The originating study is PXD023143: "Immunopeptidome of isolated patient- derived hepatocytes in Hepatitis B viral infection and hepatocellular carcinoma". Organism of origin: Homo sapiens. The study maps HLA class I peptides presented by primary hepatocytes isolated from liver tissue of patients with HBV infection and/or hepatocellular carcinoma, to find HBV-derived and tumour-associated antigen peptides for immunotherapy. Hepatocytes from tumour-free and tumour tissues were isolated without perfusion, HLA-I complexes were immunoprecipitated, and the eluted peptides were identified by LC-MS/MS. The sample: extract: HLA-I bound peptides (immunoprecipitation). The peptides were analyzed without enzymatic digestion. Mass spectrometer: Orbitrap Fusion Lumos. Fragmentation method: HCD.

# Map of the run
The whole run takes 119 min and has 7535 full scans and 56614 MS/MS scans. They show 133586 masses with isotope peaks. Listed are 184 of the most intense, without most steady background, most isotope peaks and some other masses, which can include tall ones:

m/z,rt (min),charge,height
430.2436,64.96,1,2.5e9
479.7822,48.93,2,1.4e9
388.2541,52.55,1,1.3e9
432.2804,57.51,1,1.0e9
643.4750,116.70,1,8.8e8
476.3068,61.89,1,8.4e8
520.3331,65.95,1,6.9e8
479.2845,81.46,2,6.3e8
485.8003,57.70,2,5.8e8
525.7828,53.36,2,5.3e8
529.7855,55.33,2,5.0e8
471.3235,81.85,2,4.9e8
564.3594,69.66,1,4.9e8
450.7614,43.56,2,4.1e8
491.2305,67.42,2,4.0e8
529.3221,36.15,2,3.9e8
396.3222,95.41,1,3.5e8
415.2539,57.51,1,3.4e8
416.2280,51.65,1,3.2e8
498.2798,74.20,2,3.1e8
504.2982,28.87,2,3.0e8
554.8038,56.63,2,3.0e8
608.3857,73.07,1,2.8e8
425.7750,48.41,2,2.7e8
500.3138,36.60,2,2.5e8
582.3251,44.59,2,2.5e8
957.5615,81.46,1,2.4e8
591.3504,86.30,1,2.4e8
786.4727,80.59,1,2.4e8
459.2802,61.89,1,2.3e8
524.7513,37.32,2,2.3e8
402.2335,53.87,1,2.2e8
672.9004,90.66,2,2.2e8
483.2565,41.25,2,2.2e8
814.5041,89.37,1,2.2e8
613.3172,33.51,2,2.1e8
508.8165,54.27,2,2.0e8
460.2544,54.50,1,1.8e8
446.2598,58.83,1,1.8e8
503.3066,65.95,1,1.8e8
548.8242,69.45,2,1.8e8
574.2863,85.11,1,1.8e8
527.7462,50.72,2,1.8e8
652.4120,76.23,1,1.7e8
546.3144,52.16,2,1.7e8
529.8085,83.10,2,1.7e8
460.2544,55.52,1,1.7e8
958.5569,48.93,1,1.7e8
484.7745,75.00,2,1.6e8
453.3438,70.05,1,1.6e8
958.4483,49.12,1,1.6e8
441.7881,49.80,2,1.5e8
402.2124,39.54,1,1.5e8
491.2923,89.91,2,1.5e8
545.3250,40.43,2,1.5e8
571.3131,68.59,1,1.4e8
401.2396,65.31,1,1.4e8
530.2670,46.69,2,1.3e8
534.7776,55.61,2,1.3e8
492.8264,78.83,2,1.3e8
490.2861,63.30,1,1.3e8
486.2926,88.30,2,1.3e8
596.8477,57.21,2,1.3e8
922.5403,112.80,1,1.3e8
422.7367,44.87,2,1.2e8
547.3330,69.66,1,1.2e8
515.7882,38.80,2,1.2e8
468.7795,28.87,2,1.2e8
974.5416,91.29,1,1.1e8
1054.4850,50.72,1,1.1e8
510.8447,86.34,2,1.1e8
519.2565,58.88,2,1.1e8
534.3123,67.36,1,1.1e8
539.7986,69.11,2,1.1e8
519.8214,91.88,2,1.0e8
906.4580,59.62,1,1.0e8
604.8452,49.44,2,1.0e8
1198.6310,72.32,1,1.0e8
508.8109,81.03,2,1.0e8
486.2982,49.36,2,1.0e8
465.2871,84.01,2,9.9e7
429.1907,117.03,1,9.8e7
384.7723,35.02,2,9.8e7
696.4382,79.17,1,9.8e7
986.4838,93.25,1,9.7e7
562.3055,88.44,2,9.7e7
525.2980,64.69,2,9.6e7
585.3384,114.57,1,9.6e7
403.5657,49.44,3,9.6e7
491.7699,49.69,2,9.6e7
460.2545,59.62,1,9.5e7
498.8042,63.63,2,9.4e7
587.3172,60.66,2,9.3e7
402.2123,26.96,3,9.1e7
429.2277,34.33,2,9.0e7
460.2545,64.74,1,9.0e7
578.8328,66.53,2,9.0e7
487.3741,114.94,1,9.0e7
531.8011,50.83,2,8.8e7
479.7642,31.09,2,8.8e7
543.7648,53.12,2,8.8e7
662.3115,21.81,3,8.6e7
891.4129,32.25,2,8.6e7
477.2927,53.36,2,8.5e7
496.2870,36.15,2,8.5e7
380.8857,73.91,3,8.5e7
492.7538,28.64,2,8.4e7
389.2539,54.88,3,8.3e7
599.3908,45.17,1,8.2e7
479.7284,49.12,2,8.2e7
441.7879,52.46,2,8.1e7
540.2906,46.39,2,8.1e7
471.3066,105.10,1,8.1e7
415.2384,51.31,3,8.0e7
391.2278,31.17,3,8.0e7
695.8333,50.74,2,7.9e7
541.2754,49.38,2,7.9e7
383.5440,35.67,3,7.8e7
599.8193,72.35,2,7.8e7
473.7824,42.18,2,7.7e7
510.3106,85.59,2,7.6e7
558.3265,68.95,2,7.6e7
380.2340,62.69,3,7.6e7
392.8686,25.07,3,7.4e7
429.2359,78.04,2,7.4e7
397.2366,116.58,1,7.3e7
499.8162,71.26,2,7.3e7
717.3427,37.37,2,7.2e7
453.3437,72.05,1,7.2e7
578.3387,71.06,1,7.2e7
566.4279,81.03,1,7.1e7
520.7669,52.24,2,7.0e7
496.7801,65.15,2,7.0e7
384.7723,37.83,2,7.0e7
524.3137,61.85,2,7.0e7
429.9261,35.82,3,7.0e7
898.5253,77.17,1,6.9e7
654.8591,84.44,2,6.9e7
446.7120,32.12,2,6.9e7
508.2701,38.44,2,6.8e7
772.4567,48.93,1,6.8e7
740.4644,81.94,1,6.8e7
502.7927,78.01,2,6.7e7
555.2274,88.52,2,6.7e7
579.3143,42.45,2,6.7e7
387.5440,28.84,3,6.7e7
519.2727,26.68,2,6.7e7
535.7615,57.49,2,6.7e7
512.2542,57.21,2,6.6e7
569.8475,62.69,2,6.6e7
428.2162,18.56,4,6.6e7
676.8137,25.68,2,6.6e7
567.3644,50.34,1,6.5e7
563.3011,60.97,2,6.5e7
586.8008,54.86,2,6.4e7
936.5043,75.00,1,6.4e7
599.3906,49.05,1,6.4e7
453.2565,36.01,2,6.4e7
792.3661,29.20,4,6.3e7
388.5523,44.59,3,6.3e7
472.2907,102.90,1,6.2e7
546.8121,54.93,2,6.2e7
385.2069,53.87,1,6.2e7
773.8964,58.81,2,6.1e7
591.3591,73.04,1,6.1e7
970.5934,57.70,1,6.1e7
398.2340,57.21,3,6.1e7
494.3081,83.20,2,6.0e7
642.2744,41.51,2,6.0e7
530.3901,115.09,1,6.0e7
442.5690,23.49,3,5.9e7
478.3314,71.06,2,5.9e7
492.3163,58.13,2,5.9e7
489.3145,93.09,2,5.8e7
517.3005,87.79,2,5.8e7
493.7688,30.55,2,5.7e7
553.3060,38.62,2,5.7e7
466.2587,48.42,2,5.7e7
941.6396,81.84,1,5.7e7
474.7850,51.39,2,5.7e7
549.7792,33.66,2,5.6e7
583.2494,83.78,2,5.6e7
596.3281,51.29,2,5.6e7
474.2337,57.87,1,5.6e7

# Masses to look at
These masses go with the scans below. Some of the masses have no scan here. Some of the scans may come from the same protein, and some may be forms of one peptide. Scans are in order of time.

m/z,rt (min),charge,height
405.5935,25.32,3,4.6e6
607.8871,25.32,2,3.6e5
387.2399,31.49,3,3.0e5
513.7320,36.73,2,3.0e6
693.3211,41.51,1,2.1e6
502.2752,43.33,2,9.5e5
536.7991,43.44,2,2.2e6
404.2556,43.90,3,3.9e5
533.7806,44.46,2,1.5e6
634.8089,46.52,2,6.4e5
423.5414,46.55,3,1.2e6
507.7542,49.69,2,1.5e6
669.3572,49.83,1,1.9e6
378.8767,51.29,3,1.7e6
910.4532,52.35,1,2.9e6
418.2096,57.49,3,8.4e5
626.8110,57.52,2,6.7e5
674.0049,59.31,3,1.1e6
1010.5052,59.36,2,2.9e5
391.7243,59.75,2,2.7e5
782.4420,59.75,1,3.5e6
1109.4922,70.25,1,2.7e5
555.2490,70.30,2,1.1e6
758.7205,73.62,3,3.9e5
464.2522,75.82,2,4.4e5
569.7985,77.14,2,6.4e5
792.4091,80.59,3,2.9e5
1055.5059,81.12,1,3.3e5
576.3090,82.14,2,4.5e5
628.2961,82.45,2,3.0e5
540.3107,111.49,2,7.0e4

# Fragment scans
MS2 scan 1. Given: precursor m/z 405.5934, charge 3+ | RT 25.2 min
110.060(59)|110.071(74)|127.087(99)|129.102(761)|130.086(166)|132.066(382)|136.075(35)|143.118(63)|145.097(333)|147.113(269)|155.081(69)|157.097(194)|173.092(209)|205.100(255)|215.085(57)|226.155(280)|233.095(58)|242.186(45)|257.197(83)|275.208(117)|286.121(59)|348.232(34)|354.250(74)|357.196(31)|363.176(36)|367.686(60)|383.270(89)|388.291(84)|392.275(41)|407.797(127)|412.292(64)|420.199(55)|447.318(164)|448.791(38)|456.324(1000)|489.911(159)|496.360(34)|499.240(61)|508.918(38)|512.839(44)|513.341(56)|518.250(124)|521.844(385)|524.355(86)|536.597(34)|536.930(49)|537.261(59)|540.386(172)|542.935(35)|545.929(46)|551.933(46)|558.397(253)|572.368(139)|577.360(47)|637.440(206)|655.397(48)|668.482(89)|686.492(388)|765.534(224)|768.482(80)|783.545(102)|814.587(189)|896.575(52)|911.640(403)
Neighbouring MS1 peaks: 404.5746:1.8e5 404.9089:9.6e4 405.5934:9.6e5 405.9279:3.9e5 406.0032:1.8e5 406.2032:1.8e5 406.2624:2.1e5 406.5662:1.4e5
Explained peaks:
- 147.113: y1
- 275.208: y2
- 388.291: y3
- 558.397: y5
- 686.492: y6
- 814.587: y7
- 407.797: y7²⁺
- 911.640: y8
- 456.324: y8²⁺
- 521.844: y9²⁺
- 348.232: y9³⁺
- 572.368: y10²⁺
- 173.092: b2
- 129.102: y1-H2O
- 130.086: y1-NH3
- 257.197: y2-H2O
- 155.081: b2-H2O
- 286.121: b3-H2O
- 145.097: a2
- 205.100: int. TM-CO
- 215.085: int. TM-H2O
- 226.155: int. PK
- 233.095: int. TM
- 242.186: int. LK
- 354.250: int. PKK
- 357.196: int. MPK
- 412.292: int. KGIL
- 524.355: int. PKKGI
- 637.440: int. PKKGIL
Assignment: ATMPKKGILKK
Match confidence: firm
Source protein: NUAK family SNF1-like kinase 1 (NUAK1, O60285)

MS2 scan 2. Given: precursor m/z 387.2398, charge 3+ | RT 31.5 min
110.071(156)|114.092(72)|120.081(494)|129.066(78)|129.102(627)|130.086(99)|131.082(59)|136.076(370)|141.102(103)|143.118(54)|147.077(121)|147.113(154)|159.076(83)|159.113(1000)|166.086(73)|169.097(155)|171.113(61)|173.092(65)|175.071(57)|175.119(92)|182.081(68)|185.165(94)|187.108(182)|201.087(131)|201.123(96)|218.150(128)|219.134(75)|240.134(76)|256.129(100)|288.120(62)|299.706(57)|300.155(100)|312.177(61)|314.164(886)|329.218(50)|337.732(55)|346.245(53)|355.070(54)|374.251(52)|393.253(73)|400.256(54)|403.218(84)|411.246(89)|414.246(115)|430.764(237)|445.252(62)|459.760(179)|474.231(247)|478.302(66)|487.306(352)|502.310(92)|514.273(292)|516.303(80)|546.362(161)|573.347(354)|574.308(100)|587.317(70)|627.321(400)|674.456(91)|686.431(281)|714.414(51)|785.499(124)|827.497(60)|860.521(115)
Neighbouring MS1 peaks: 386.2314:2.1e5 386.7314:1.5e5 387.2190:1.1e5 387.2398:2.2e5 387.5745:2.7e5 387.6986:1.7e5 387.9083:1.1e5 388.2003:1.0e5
Explained peaks:
- 147.113: y1
- 218.150: y2
- 346.245: y3
- 546.362: y5
- 674.456: y6
- 337.732: y6²⁺
- 860.521: y8
- 430.764: y8²⁺
- 487.306: y9²⁺
- 187.108: b2
- 129.102: y1-H2O
- 130.086: y1-NH3
- 201.123: y2-NH3
- 329.218: y3-NH3
- 478.302: y9-H2O²⁺
- 169.097: b2-H2O
- 159.113: a2
- 300.155: int. LGE
- 400.256: int. SLKA
Assignment: SVLGEKSLKAK
Match confidence: firm
Source protein: Stonin-2 (STON2, Q8WXE9)
Probably mixed in: SSAEVIAQARK, charge 3, m/z 387.22; its peaks: b2 175.071, y3 374.251, y4 502.310, y5 573.347, y6 686.431, y7 785.499

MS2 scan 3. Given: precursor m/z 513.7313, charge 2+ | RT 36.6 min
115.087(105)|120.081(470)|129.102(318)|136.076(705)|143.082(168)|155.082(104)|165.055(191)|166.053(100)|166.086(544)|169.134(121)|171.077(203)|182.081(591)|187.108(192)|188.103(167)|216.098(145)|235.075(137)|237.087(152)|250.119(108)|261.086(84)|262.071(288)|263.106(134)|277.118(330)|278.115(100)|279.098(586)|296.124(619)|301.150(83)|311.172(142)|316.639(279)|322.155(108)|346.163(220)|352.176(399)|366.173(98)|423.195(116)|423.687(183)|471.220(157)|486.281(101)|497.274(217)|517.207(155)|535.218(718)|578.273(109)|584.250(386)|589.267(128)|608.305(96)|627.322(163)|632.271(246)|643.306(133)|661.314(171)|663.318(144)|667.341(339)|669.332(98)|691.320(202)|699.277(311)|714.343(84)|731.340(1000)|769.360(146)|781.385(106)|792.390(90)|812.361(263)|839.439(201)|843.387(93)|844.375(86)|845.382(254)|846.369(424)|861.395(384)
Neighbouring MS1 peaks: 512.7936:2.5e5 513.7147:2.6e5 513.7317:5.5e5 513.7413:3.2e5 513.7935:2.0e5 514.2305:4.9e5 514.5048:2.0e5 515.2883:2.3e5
Explained peaks:
- 182.081: y1
- 296.124: y2
- 792.390: y7
- 235.075: b2
- 535.218: b5
- 632.271: b6
- 316.639: b6²⁺
- 731.340: b7
- 366.173: b7²⁺
- 845.382: b8
- 423.195: b8²⁺
- 278.115: y2-H2O
- 279.098: y2-NH3
- 589.267: y5-H2O
- 171.077: b2-CH4SO
- 471.220: b5-CH4SO
- 517.207: b5-H2O
- 667.341: b7-CH4SO
- 781.385: b8-CH4SO
- 301.150: int. KGD
- 311.172: int. PVN
- 136.076: Y immonium
Assignment: SM(ox)KGDPVNY
Match confidence: firm
Source protein: Fibronectin type III domain-containing protein 3B (FNDC3B, Q53EP0)

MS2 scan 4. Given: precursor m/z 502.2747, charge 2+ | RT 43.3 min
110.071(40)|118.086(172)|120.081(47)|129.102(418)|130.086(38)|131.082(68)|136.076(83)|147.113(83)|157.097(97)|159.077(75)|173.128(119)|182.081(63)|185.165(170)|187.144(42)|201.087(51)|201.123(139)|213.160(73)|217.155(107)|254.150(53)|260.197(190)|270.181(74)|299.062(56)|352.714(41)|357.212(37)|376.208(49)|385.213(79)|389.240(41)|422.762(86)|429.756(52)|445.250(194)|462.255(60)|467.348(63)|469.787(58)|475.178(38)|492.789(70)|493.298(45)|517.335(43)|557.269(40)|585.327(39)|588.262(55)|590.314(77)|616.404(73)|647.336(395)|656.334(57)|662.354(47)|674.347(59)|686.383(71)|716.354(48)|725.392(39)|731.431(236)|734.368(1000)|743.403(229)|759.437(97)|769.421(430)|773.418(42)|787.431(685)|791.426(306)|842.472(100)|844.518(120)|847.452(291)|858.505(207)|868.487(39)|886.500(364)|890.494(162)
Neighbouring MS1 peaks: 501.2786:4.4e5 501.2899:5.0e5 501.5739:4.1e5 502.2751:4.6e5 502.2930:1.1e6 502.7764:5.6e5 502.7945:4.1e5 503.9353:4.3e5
Explained peaks:
- 147.113: y1
- 260.197: y2
- 462.255: y4
- 590.314: y6
- 647.336: y7
- 734.368: y8
- 847.452: y9
- 157.097: b2
- 270.181: b3
- 357.212: b4
- 130.086: y1-NH3
- 716.354: y8-H2O
- 129.102: a2
Assignment: GVISGGASDLK
Match confidence: firm
Source protein: Structural maintenance of chromosomes protein 1A (SMC1A, Q14683)
Probably mixed in: IVDRTTTVV, charge 2, m/z 502.29; its peaks: y1 118.086, b2 213.160, y2 217.155, b6 686.383, b7 787.431, y7 791.426, b8 886.500, y8 890.494

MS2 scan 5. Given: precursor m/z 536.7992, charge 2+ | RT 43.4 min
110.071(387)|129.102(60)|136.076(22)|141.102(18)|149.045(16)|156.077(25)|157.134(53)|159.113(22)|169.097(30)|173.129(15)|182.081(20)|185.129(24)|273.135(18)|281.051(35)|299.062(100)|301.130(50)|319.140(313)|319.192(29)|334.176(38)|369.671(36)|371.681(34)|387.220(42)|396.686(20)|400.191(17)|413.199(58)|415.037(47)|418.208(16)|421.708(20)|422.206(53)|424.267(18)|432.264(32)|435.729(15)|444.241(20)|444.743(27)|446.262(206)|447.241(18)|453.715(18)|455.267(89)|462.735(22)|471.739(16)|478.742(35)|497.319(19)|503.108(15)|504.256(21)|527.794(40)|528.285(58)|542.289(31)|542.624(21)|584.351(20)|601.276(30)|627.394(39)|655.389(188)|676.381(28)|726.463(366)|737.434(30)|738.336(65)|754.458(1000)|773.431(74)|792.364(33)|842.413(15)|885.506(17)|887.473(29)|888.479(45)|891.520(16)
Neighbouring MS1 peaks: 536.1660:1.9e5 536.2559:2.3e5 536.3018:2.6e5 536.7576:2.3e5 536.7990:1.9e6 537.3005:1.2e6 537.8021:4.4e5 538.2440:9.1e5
Explained peaks:
- 182.081: y1
- 319.140: y2
- 418.208: y3
- 497.319: b4
- 584.351: b5
- 655.389: b6
- 754.458: b7
- 891.520: b8
- 446.262: b8²⁺
- 301.130: y2-H2O
- 319.192: b6-H2O²⁺
- 737.434: b7-NH3
- 627.394: a6
- 726.463: a7
- 527.794: p-H2O²⁺
- 528.285: p-NH3²⁺
- 110.071: H immonium
- 136.076: Y immonium
Assignment: RQIVSAVHY
Match confidence: firm
Source protein: NUAK family SNF1-like kinase 1 (NUAK1, O60285) (or a close relative)

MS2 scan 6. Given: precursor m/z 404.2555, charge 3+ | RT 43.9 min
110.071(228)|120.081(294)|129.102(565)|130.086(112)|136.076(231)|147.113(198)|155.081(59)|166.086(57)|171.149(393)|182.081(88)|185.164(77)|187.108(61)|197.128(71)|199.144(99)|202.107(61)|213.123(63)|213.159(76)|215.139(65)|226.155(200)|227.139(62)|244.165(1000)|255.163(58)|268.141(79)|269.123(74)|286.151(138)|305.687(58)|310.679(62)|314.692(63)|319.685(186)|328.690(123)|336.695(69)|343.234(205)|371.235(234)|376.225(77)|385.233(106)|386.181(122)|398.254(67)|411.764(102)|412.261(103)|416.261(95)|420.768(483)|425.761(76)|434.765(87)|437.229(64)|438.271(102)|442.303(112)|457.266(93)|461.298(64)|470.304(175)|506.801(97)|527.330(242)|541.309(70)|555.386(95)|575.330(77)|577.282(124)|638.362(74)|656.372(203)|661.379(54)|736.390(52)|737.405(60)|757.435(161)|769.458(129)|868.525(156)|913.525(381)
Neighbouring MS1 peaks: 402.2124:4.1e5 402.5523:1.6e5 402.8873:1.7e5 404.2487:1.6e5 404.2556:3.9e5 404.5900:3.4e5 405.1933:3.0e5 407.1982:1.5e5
Explained peaks:
- 147.113: y1
- 244.165: y2
- 343.234: y3
- 442.303: y4
- 555.386: y5
- 286.151: b2
- 527.330: b4
- 656.372: b5
- 328.690: b5²⁺
- 769.458: b6
- 385.233: b6²⁺
- 868.525: b7
- 434.765: b7²⁺
- 129.102: y1-H2O
- 130.086: y1-NH3
- 226.155: y2-H2O
- 227.139: y2-NH3
- 268.141: b2-H2O
- 269.123: b2-NH3
- 255.163: b4-H2O²⁺
- 638.362: b5-H2O
- 319.685: b5-H2O²⁺
- 376.225: b6-H2O²⁺
- 425.761: b7-H2O²⁺
- 398.254: p-H2O³⁺
- 171.149: int. VV-CO
- 185.164: int. LV-CO
- 197.128: int. VP
- 199.144: int. VV
- 213.159: int. LV
Assignment: ERLKELVVPK
Match confidence: firm
Source protein: Lon protease homolog, mitochondrial (LONP1, P36776)

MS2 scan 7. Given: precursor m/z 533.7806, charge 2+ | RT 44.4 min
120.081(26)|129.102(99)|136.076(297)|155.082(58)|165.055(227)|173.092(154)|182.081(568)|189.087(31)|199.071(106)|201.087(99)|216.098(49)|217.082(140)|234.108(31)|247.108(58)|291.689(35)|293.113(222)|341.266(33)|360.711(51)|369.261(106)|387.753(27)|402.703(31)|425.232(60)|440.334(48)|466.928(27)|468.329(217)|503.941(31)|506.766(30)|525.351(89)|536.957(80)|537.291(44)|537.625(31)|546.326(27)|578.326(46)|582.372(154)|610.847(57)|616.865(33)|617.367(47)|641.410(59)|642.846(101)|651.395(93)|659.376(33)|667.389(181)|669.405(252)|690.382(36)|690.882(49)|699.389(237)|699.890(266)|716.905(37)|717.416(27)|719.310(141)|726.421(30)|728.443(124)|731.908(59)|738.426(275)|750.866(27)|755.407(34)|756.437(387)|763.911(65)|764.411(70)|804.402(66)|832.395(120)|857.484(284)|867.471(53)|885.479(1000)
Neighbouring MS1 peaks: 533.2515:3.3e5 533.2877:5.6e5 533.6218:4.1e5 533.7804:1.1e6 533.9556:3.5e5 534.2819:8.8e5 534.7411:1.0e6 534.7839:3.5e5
Explained peaks:
- 182.081: y1
- 369.261: b3
- 468.329: b4
- 525.351: b5
- 582.372: b6
- 291.689: b6²⁺
- 669.405: b7
- 756.437: b8
- 885.479: b9
- 293.113: y2-H2O
- 651.395: b7-H2O
- 738.426: b8-H2O
- 867.471: b9-H2O
- 341.266: a3
- 440.334: a4
- 641.410: a7
- 728.443: a8
- 857.484: a9
- 189.087: int. SE-CO
- 199.071: int. SE-H2O
- 217.082: int. SE
- 136.076: Y immonium
Assignment: RVIVGGSSEY
Match confidence: firm
Source protein: Structural maintenance of chromosomes protein 1A (SMC1A, Q14683)

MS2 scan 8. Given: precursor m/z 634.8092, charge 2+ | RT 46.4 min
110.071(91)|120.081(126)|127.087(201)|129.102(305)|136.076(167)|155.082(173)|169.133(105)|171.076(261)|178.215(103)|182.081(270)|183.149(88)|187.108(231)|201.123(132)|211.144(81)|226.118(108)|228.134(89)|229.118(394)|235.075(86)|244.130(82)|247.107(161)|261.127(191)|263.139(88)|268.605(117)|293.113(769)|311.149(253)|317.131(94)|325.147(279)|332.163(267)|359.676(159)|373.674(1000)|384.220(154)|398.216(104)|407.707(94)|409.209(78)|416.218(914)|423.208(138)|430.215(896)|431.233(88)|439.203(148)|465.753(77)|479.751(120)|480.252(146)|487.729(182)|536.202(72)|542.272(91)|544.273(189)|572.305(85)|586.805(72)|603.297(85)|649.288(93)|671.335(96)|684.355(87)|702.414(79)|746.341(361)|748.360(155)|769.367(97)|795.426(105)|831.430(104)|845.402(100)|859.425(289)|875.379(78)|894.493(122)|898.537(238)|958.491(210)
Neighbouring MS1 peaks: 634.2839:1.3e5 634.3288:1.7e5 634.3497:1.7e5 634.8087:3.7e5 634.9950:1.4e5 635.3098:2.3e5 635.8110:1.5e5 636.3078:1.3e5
Explained peaks:
- 182.081: y1
- 211.144: b2
- 746.341: b6
- 373.674: b6²⁺
- 859.425: b7
- 430.215: b7²⁺
- 958.491: b8
- 479.751: b8²⁺
- 544.273: b9²⁺
- 293.113: y2-H2O
- 795.426: b7-CH4SO
- 894.493: b8-CH4SO
- 183.149: a2
- 831.430: a7
- 536.202: int. HM(ox)HN
- 110.071: H immonium
- 136.076: Y immonium
- 480.252: b8²⁺ 13C
Assignment: LPHM(ox)HNIVEY
Match confidence: firm
Source protein: Transportin-1 (TNPO1, Q92973)

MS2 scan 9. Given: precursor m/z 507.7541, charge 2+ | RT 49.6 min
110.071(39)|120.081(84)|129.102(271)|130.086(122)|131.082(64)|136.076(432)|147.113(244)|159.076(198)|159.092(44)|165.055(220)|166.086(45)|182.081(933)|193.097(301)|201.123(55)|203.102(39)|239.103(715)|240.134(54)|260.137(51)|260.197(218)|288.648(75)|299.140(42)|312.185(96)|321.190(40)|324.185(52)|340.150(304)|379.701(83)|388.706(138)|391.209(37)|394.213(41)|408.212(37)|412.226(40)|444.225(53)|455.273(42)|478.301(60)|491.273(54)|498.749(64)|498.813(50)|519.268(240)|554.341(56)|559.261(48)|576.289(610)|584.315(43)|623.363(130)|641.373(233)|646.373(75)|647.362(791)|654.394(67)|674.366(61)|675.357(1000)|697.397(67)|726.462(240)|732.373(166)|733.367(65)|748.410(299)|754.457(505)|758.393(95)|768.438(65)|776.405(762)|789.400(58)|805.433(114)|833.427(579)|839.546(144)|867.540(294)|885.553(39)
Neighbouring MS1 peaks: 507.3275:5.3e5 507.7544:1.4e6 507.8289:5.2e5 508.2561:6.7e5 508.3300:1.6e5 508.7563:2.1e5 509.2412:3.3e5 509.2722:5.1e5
Explained peaks:
- 182.081: y1
- 239.103: y2
- 340.150: y3
- 391.209: b3
- 519.268: b4
- 260.137: b4²⁺
- 576.289: b5
- 288.648: b5²⁺
- 675.357: b6
- 776.405: b7
- 388.706: b7²⁺
- 833.427: b8
- 559.261: b5-NH3
- 758.393: b7-H2O
- 379.701: b7-H2O²⁺
- 408.212: b8-H2O²⁺
- 491.273: a4
- 647.362: a6
- 748.410: a7
- 805.433: a8
- 498.749: p-H2O²⁺
- 131.082: int. TG-CO
- 159.076: int. TG
- 201.123: int. VT
- 120.081: F immonium
- 136.076: Y immonium
Assignment: RSFQGVTGY
Match confidence: firm
Source protein: Atrial natriuretic peptide receptor 1 (NPR1, P16066)

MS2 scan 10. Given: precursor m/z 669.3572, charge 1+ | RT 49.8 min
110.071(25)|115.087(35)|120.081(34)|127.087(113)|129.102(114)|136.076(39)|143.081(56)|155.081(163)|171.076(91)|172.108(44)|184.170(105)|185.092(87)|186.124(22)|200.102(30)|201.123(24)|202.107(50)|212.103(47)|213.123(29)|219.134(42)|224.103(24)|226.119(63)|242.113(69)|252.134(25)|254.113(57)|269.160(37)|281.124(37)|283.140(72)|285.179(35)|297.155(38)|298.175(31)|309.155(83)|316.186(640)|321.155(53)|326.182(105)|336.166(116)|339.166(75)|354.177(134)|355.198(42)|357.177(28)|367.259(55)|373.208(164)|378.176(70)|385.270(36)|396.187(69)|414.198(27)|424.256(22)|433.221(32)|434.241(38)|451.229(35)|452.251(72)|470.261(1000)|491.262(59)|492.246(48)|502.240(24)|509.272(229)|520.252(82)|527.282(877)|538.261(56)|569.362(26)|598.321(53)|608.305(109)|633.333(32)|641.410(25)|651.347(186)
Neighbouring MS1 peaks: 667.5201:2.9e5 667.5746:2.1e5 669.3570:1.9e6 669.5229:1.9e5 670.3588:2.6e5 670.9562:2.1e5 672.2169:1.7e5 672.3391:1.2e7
Explained peaks:
- 219.134: y2
- 316.186: y3
- 373.208: y4
- 470.261: y5
- 527.282: y6
- 598.321: y7
- 143.081: b2
- 200.102: b3
- 297.155: b4
- 354.177: b5
- 451.229: b6
- 538.261: b7
- 201.123: y2-H2O
- 298.175: y3-H2O
- 355.198: y4-H2O
- 452.251: y5-H2O
- 509.272: y6-H2O
- 336.166: b5-H2O
- 433.221: b6-H2O
- 520.252: b7-H2O
- 115.087: a2
- 172.108: a3
- 269.160: a4
- 326.182: a5
- 651.347: p-H2O
- 127.087: int. GP-CO
- 155.081: int. GP
- 185.092: int. PS
- 212.103: int. GPG
- 224.103: int. GPS-H2O
- 226.119: int. AGP
- 242.113: int. GPS
- 252.134: int. PGP
- 283.140: int. AGPG
- 309.155: int. GPGP
- 339.166: int. PGPS
Assignment: AAGPGPSL
Match confidence: firm
Source protein: Insulin-like growth factor-binding protein 4 (IGFBP4, P22692)

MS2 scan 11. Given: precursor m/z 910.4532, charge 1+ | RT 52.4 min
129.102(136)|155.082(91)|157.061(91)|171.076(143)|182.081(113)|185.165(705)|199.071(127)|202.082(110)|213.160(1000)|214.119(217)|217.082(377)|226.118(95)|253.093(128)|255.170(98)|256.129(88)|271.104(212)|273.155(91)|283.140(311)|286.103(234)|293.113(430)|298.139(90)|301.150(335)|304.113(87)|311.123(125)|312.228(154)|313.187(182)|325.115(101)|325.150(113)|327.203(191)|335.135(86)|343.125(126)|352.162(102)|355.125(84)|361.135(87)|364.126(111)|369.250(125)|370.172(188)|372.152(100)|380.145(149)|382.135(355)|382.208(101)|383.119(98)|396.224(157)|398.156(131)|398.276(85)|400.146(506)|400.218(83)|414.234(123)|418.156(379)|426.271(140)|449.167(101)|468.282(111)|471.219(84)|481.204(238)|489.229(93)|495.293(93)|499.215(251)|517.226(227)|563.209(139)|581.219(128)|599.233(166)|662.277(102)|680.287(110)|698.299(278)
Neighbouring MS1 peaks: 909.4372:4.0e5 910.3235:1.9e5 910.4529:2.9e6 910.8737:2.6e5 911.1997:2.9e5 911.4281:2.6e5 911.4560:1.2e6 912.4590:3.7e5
Compared with scan 7, this peptide measures about 156.10 Da lighter. Recurring here: scan 7's y1. Moved by the same mass: scan 7's b3 to 213.160 (b2 here), b4 to 312.228 (b3 here), b5 to 369.250 (b4 here), b6 to 426.271 (b5 here).
Explained peaks:
- 182.081: y1
- 311.123: y2
- 398.156: y3
- 599.233: y6
- 698.299: y7
- 213.160: b2
- 312.228: b3
- 369.250: b4
- 426.271: b5
- 293.113: y2-H2O
- 380.145: y3-H2O
- 581.219: y6-H2O
- 680.287: y7-H2O
- 495.293: b6-H2O
- 185.165: a2
- 398.276: a5
- 202.082: int. GGS
- 214.119: int. VGG
- 286.103: int. SSE-H2O
- 301.150: int. VGGS
- 304.113: int. SSE
- 327.203: int. IVGG
- 361.135: int. GSSE
Assignment: VIVGGSSEY
Match confidence: firm
Source protein: Structural maintenance of chromosomes protein 1A (SMC1A, Q14683)

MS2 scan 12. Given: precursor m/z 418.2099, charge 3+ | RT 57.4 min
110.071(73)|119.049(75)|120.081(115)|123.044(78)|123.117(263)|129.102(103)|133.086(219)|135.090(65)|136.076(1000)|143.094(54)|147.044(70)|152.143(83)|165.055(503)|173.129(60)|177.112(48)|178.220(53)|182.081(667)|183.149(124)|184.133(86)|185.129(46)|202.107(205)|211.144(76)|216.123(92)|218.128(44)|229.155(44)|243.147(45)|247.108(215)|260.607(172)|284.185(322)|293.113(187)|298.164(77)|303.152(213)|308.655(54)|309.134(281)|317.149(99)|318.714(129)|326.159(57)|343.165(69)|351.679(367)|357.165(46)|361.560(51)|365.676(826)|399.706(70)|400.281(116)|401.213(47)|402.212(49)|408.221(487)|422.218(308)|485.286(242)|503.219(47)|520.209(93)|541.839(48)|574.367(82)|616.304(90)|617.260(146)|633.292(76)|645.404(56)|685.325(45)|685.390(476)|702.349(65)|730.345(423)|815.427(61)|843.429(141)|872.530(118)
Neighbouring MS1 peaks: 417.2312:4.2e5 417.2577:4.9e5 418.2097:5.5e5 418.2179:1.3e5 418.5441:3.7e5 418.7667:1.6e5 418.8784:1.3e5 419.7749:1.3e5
Relative to scan 8, this peptide measures about 16.00 Da lighter. The peaks in common include that scan's b2 and y1. Shifted by that mass, divided by the ion's charge: scan 8's b6 to 730.345, b6²⁺ to 365.676, b7 to 843.429, b7²⁺ to 422.218.
Explained peaks:
- 182.081: y1
- 211.144: b2
- 616.304: b5
- 308.655: b5²⁺
- 730.345: b6
- 365.676: b6²⁺
- 843.429: b7
- 422.218: b7²⁺
- 293.113: y2-H2O
- 357.165: b6-NH3²⁺
- 183.149: a2
- 702.349: a6
- 503.219: int. PHMH
- 520.209: int. HMHN
- 617.260: int. PHMHN
- 110.071: H immonium
- 136.076: Y immonium
Assignment: LPHMHNIVEY
Match confidence: firm
Source protein: Transportin-1 (TNPO1, Q92973)

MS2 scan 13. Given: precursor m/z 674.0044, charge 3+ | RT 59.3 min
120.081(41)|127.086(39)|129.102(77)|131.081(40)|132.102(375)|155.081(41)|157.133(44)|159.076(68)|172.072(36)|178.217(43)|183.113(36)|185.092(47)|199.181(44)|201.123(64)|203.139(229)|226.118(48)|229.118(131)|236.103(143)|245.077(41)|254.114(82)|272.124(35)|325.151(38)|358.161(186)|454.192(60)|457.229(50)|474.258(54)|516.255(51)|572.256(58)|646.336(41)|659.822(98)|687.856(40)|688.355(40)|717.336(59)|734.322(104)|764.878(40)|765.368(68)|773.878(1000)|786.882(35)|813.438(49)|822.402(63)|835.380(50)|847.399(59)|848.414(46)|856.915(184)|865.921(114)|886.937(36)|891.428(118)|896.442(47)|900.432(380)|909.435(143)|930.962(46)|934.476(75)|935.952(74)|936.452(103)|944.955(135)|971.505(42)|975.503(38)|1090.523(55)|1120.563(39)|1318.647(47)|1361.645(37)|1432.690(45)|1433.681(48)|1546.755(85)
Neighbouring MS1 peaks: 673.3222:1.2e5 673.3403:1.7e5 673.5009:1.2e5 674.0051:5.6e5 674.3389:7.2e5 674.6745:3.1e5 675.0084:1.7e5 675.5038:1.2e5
Explained peaks:
- 132.102: y1
- 203.139: y2
- 474.258: y5
- 896.442: y17²⁺
- 229.118: b2
- 358.161: b3
- 457.229: b4
- 572.256: b5
- 813.438: b7
- 687.856: b12²⁺
- 1546.755: b14
- 773.878: b14²⁺
- 822.402: b15²⁺
- 865.921: b16²⁺
- 909.435: b17²⁺
- 944.955: b18²⁺
- 764.878: b14-H2O²⁺
- 765.368: b14-NH3²⁺
- 856.915: b16-H2O²⁺
- 900.432: b17-H2O²⁺
- 935.952: b18-H2O²⁺
- 201.123: a2
- 131.081: int. SA-CO
- 159.076: int. SA
- 185.092: int. PS
- 245.077: int. DE
- 254.114: int. PSS-H2O
- 272.124: int. PSS
- 688.355: b12²⁺ 13C
- 936.452: b18-H2O²⁺ 13C
Assignment: IDEVDKIGRGYQGDPSSAL
Match confidence: firm
Source protein: Lon protease homolog, mitochondrial (LONP1, P36776)

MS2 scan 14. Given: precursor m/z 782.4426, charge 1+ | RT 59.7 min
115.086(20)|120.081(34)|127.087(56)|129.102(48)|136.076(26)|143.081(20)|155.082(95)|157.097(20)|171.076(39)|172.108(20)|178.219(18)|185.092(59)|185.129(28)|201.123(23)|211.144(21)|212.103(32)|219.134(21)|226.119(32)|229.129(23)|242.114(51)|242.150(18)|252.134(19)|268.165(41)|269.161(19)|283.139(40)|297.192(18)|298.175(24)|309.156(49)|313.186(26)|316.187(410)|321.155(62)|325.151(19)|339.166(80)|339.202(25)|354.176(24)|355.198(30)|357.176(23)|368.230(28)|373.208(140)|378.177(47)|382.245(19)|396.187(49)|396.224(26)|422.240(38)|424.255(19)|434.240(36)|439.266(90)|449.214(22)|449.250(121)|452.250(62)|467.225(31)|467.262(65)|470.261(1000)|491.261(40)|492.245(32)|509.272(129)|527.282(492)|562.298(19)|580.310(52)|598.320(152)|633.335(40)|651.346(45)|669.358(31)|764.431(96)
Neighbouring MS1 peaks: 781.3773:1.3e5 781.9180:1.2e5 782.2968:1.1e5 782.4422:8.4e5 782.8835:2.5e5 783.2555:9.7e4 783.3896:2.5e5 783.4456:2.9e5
Relative to scan 10, the neutral mass is about 113.09 Da heavier. The peaks in common include scan 10's y2, y3, y4, y5, y6 and y7. Shifted by that mass: scan 10's b3 to 313.186 (b4 here), b5 to 467.262 (b6 here), b7 to 651.346 (b8 here).
Explained peaks:
- 219.134: y2
- 316.187: y3
- 373.208: y4
- 470.261: y5
- 527.282: y6
- 598.320: y7
- 669.358: y8
- 185.129: b2
- 313.186: b4
- 467.262: b6
- 651.346: b8
- 201.123: y2-H2O
- 298.175: y3-H2O
- 355.198: y4-H2O
- 452.250: y5-H2O
- 509.272: y6-H2O
- 580.310: y7-H2O
- 449.250: b6-H2O
- 633.335: b8-H2O
- 439.266: a6
- 764.431: p-H2O
- 115.086: int. AA-CO
- 127.087: int. GP-CO
- 143.081: int. AA
- 155.082: int. GP
- 157.097: int. PS-CO
- 185.092: int. PS
- 212.103: int. GPG
- 226.119: int. AGP
- 242.114: int. GPS
- 252.134: int. PGP
- 283.139: int. AGPG
- 309.156: int. GPGP
- 339.166: int. PGPS
Assignment: LAAGPGPSL
Match confidence: firm
Source protein: Insulin-like growth factor-binding protein 4 (IGFBP4, P22692)

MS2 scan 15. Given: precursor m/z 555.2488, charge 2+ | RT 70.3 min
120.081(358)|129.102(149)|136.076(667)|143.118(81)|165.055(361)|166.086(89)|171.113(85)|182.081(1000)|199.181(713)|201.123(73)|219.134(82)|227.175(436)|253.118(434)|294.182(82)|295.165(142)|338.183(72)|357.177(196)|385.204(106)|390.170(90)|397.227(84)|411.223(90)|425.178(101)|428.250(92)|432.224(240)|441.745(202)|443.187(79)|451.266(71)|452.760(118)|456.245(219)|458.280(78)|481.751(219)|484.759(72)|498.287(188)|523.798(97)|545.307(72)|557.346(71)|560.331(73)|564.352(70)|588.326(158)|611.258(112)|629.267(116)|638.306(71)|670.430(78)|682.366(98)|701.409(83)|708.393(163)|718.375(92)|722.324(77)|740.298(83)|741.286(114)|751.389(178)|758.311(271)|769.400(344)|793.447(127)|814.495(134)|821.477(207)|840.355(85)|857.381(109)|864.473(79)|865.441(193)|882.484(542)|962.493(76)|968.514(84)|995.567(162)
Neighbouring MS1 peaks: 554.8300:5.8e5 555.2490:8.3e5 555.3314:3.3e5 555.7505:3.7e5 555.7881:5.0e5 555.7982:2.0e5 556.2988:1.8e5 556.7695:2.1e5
Explained peaks:
- 182.081: y1
- 253.118: y2
- 443.187: b4
- 629.267: b5
- 758.311: b6
- 857.381: b7
- 425.178: b4-H2O
- 611.258: b5-H2O
- 740.298: b6-H2O
- 741.286: b6-NH3
- 840.355: b7-NH3
- 136.076: Y immonium
Assignment: EANQWEVAY
Match confidence: firm
Source protein: Fibronectin type III domain-containing protein 3B (FNDC3B, Q53EP0)
Probably mixed in: ILLSHLHYL, charge 2, m/z 554.83; its peaks: b2 227.175, y2 295.165, y3 432.224, y4 545.307, b5 564.352, y5 682.366, y6 769.400, b7 814.495, y7 882.484, y8 995.567

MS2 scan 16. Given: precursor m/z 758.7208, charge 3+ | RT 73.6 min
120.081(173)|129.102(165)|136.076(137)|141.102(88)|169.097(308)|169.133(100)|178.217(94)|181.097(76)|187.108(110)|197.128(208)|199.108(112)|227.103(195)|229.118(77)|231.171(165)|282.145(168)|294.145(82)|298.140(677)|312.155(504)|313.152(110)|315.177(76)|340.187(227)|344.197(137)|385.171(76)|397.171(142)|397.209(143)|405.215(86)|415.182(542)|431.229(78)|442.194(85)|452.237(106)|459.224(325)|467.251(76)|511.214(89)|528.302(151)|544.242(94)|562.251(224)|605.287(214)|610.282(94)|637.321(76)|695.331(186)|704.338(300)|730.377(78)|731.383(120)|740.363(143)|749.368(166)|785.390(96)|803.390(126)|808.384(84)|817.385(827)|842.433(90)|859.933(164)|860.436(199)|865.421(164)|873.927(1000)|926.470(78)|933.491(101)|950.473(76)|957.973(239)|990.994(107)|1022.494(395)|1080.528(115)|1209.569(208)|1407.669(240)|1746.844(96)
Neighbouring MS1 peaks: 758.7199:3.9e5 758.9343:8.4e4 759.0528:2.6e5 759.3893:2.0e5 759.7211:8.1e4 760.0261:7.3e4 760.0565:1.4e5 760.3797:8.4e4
Explained peaks:
- 231.171: y2
- 528.302: y5
- 315.177: b3
- 452.237: b4
- 749.368: b7
- 933.491: b9
- 467.251: b9²⁺
- 1080.528: b10
- 1209.569: b11
- 605.287: b11²⁺
- 1407.669: b13
- 704.338: b13²⁺
- 817.385: b15²⁺
- 1746.844: b16
- 873.927: b16²⁺
- 957.973: b18²⁺
- 1022.494: b19²⁺
- 695.331: b13-H2O²⁺
- 808.384: b15-H2O²⁺
- 865.421: b16-NH3²⁺
- 141.102: int. PA-CO
- 169.097: int. PA
- 181.097: int. PT-H2O
- 199.108: int. PT
- 227.103: int. EP
- 229.118: int. EV
- 298.140: int. PAE
- 340.187: int. PEL
- 397.209: int. PAEV
- 637.321: int. PELPAE
Assignment: SARHPAELAM(ox)EPTPELPAEVL
Match confidence: firm
Source protein: Lon protease homolog, mitochondrial (LONP1, P36776)

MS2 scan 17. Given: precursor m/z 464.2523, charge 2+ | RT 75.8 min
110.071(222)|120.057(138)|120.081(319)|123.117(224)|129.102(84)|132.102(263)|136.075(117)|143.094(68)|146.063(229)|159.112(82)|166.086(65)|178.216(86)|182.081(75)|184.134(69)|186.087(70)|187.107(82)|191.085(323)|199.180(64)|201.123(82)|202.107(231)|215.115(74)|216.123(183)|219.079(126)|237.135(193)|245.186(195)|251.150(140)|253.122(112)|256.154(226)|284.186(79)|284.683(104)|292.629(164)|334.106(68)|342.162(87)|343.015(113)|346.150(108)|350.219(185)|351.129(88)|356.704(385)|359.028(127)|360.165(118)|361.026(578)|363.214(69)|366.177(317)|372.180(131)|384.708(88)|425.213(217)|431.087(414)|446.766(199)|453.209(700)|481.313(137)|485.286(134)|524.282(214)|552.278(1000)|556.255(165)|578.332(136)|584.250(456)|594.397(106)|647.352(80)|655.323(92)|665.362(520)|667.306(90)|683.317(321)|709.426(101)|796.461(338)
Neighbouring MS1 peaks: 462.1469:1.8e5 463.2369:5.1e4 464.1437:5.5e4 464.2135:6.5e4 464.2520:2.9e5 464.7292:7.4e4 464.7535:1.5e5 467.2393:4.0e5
Explained peaks:
- 132.102: y1
- 245.186: y2
- 481.313: y4
- 594.397: y5
- 709.426: y6
- 796.461: y7
- 219.079: b2
- 334.106: b3
- 584.250: b5
- 292.629: b5²⁺
- 683.317: b6
- 342.162: b6²⁺
- 191.085: a2
- 556.255: a5
- 655.323: a6
- 350.219: int. LHV
- 366.177: int. DLH
- 453.209: int. SDLH
- 110.071: H immonium
Assignment: MSDLHVLL
Match confidence: firm
Source protein: Factor VII-activating protease (HABP2, Q14520)

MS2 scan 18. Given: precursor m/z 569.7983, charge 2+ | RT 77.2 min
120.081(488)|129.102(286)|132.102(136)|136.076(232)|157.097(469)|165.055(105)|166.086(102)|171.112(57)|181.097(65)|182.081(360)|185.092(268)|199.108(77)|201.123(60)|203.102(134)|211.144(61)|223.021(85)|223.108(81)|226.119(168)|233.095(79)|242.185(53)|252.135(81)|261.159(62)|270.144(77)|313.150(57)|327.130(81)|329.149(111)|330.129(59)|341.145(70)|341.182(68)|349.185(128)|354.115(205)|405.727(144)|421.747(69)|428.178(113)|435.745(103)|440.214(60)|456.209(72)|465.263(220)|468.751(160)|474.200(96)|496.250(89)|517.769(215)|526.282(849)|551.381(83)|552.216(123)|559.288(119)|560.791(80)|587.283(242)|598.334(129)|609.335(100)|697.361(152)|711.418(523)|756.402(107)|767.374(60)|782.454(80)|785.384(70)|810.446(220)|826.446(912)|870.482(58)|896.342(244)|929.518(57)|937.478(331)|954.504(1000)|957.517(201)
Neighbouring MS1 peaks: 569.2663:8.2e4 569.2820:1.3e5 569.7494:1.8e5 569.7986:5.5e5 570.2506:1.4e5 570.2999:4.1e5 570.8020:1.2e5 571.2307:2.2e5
Explained peaks:
- 182.081: y1
- 329.149: y2
- 598.334: y4
- 711.418: y5
- 826.446: y6
- 954.504: y7
- 526.282: y8²⁺
- 185.092: b2
- 313.150: b3
- 428.178: b4
- 697.361: b6
- 349.185: b6²⁺
- 810.446: b7
- 405.727: b7²⁺
- 957.517: b8
- 937.478: y7-NH3
- 468.751: y7-H2O²⁺
- 517.769: y8-NH3²⁺
- 157.097: a2
- 782.454: a7
- 929.518: a8
- 560.791: p-H2O²⁺
- 226.119: int. PQ
- 261.159: int. LF
- 341.145: int. PQD
- 120.081: F immonium
- 136.076: Y immonium
Assignment: SPQDLRLFY
Match confidence: firm
Source protein: Serine/threonine-protein kinase ULK1 (ULK1, O75385)

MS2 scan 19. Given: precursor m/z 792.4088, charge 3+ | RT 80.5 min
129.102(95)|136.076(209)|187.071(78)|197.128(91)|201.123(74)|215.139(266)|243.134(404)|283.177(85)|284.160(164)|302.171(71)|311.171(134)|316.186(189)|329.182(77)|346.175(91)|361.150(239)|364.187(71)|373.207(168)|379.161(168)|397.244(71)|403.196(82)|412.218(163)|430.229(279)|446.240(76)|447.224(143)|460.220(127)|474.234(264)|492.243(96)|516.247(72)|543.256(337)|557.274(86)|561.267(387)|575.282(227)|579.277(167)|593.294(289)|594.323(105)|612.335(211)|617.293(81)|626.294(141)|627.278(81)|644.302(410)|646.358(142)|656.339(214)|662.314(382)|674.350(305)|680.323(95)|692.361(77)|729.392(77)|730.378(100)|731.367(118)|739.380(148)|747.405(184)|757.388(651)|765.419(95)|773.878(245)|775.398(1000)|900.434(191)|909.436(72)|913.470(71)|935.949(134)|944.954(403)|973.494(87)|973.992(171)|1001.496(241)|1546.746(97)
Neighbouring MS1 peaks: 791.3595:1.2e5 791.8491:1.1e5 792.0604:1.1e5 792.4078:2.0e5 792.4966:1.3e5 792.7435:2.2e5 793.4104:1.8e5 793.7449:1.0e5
Against scan 13, the neutral mass is about 355.21 Da heavier. Shared peaks include that scan's b14, b14²⁺, b17²⁺ and b18²⁺.
Explained peaks:
- 1546.746: b14
- 773.878: b14²⁺
- 909.436: b17²⁺
- 944.954: b18²⁺
- 243.134: y2-H2O
- 900.434: b17-H2O²⁺
- 935.949: b18-H2O²⁺
- 201.123: a2
- 136.076: Y immonium
Assignment: IDEVDKIGRGYQGDPSSALLEL
Match confidence: tentative
Source protein: Lon protease homolog, mitochondrial (LONP1, P36776), if the peptide is right

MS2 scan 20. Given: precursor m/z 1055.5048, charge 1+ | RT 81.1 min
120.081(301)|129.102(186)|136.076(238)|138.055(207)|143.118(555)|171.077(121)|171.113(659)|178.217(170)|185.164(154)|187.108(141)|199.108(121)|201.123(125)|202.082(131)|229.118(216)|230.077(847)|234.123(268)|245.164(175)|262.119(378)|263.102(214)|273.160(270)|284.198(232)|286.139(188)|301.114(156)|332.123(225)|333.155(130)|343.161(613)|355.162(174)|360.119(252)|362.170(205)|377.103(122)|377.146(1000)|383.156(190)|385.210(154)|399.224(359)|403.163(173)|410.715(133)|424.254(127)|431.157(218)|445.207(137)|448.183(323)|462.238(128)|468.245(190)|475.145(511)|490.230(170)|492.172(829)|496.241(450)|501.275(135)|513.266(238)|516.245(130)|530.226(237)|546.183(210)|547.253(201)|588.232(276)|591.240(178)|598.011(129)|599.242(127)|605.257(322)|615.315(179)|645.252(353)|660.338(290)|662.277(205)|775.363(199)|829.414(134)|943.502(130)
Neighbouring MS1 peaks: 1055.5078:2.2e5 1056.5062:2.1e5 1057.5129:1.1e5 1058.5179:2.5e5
Explained peaks:
- 171.113: b2
- 284.198: b3
- 399.224: b4
- 513.266: b5
- 660.338: b6
- 775.363: b7
- 496.241: b5-NH3
- 143.118: a2
- 343.161: int. IDN
- 362.170: int. FDV
- 377.146: int. DNF
- 490.230: int. IDNF
- 492.172: int. DNFD
- 120.081: F immonium
- 136.076: Y immonium
Assignment: AVIDNFDVY
Match confidence: firm
Source protein: Atrial natriuretic peptide receptor 1 (NPR1, P16066)

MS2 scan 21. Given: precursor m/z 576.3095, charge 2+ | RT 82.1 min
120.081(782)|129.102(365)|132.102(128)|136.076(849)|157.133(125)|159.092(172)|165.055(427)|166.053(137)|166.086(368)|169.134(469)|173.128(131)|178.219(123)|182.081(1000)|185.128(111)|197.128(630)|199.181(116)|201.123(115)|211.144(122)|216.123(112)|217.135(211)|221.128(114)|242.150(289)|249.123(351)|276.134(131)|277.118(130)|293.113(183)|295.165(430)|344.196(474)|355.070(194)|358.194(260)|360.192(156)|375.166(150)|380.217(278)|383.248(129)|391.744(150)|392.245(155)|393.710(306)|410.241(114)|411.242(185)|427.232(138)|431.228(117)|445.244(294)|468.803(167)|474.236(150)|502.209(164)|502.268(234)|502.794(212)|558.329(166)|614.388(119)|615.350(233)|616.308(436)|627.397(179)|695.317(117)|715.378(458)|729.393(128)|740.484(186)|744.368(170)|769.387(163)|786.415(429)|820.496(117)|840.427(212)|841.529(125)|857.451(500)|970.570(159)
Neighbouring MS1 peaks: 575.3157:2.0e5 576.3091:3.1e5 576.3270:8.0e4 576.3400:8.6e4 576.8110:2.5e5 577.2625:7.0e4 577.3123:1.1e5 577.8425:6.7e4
Explained peaks:
- 182.081: y1
- 295.165: y2
- 242.150: b2
- 616.308: b5
- 715.378: b6
- 786.415: b7
- 857.451: b8
- 769.387: b7-NH3
- 840.427: b8-NH3
- 360.192: int. PYV
- 375.166: int. NPY
- 431.228: int. PYVA
- 474.236: int. NPYV
- 502.268: int. PYVAA
- 615.350: int. PYVAAL
- 136.076: Y immonium
Assignment: IQNPYVAALY
Match confidence: firm
Source protein: Phospholipid phosphatase 3 (PLPP3, O14495)

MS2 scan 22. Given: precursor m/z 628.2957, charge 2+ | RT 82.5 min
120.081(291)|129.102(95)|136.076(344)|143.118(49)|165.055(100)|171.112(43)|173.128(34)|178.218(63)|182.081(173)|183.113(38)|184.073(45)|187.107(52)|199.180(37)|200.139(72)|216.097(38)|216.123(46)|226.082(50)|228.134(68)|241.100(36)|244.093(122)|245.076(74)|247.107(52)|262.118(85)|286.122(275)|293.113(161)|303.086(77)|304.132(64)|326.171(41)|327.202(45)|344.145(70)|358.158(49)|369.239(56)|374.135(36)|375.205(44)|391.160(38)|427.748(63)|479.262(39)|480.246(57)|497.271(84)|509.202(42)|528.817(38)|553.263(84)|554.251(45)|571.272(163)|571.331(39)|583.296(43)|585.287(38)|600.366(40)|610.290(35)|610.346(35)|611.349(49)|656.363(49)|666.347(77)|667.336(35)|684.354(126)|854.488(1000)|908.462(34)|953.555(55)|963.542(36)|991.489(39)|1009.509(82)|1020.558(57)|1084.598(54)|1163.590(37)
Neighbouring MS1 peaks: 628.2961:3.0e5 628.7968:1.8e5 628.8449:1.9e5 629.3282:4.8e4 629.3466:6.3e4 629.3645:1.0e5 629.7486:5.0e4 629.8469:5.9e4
Explained peaks:
- 182.081: y1
- 228.134: b2
- 327.202: b3
- 571.272: b5
- 684.354: b6
- 293.113: y2-H2O
- 553.263: b5-H2O
- 666.347: b6-H2O
- 200.139: a2
- 656.363: a6
- 344.145: int. VDE
- 358.158: int. DEI
- 375.205: int. IFN
- 391.160: int. FNE
- 120.081: F immonium
- 136.076: Y immonium
Assignment: QVVDEIFNEY
Match confidence: firm
Source protein: RNA-splicing ligase RtcB homolog (RTCB, Q9Y3I0)

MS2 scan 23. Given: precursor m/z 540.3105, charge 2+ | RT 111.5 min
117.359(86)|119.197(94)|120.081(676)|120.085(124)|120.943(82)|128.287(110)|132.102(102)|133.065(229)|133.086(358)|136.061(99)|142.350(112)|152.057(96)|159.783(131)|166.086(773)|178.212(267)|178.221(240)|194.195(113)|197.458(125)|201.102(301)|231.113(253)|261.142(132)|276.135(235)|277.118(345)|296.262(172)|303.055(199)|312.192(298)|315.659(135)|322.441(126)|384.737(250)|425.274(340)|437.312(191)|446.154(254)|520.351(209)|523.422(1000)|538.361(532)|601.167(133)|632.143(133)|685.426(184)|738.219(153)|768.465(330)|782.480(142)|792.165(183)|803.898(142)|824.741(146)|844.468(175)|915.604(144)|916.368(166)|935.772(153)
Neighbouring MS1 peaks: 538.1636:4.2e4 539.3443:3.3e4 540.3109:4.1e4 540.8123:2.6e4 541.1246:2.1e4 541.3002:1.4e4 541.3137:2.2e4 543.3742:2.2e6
Explained peaks:
- 166.086: y1
- 312.192: b3
- 425.274: b4
- 538.361: b5
- 685.426: b6
- 276.135: y2-H2O
- 277.118: y2-NH3
- 520.351: b5-H2O
- 768.465: b7-H2O
- 437.312: int. PLLL
- 120.081: F immonium
Assignment: TPLLLFTQF
Match confidence: firm
Source protein: Transmembrane protein 128 (TMEM128, Q5BJH2)

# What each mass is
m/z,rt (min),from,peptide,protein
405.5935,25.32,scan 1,ATMPKKGILKK,NUAK1
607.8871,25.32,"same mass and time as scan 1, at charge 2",ATMPKKGILKK,NUAK1
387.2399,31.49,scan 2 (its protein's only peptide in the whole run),SVLGEKSLKAK,STON2 (rests on one peptide)
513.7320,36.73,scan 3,SM(ox)KGDPVNY,FNDC3B
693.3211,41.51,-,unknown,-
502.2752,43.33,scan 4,GVISGGASDLK,SMC1A
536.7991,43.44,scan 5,RQIVSAVHY,NUAK1 (or a close relative)
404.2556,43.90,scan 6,ERLKELVVPK,LONP1
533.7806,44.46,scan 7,RVIVGGSSEY,SMC1A
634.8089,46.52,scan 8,LPHM(ox)HNIVEY,TNPO1
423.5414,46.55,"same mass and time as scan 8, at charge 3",LPHM(ox)HNIVEY,TNPO1
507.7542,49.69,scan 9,RSFQGVTGY,NPR1
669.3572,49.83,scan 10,AAGPGPSL,IGFBP4
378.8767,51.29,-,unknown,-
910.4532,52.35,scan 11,VIVGGSSEY,SMC1A
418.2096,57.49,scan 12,LPHMHNIVEY,TNPO1
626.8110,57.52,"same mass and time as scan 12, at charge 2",LPHMHNIVEY,TNPO1
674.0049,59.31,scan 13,IDEVDKIGRGYQGDPSSAL,LONP1
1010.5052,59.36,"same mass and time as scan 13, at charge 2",IDEVDKIGRGYQGDPSSAL,LONP1
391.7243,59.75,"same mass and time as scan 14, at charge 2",LAAGPGPSL,IGFBP4
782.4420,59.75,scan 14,LAAGPGPSL,IGFBP4
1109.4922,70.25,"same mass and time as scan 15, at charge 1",EANQWEVAY,FNDC3B
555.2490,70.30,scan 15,EANQWEVAY,FNDC3B
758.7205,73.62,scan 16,SARHPAELAM(ox)EPTPELPAEVL,LONP1
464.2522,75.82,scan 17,MSDLHVLL,HABP2
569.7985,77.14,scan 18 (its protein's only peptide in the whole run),SPQDLRLFY,ULK1 (rests on one peptide)
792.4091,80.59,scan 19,IDEVDKIGRGYQGDPSSALLEL (uncertain),"LONP1, if the peptide is right"
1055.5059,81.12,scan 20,AVIDNFDVY,NPR1
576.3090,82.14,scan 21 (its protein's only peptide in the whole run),IQNPYVAALY,PLPP3 (rests on one peptide)
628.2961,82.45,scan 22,QVVDEIFNEY,RTCB
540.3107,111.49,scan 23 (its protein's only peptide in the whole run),TPLLLFTQF,TMEM128 (rests on one peptide)

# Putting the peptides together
- Scans 1 and 5: 2 peptides of NUAK family SNF1-like kinase 1 (NUAK1, O60285). These scans cover residues 160-168 and 460-470 of its 661 residues. 1 of the peptides could also come from a close relative.
- Scans 3 and 15: 2 peptides of Fibronectin type III domain-containing protein 3B (FNDC3B, Q53EP0). These scans cover residues 617-625 and 1079-1087 of its 1204 residues.
- Scans 4, 7 and 11: 3 peptides of Structural maintenance of chromosomes protein 1A (SMC1A, Q14683). These scans cover residues 96-105 and 650-660 of its 1233 residues.
- Scans 6, 13 and 16: 3 peptides of Lon protease homolog, mitochondrial (LONP1, P36776). These scans cover residues 251-271, 423-432 and 589-607 of its 959 residues. Scan 19 may belong here too.
- Scans 9 and 20: 2 peptides of Atrial natriuretic peptide receptor 1 (NPR1, P16066). These scans cover residues 387-395 and 910-918 of its 1061 residues.
- Scans 10 and 14: 2 peptides of Insulin-like growth factor-binding protein 4 (IGFBP4, P22692). These scans cover residues 12-20 of its 258 residues.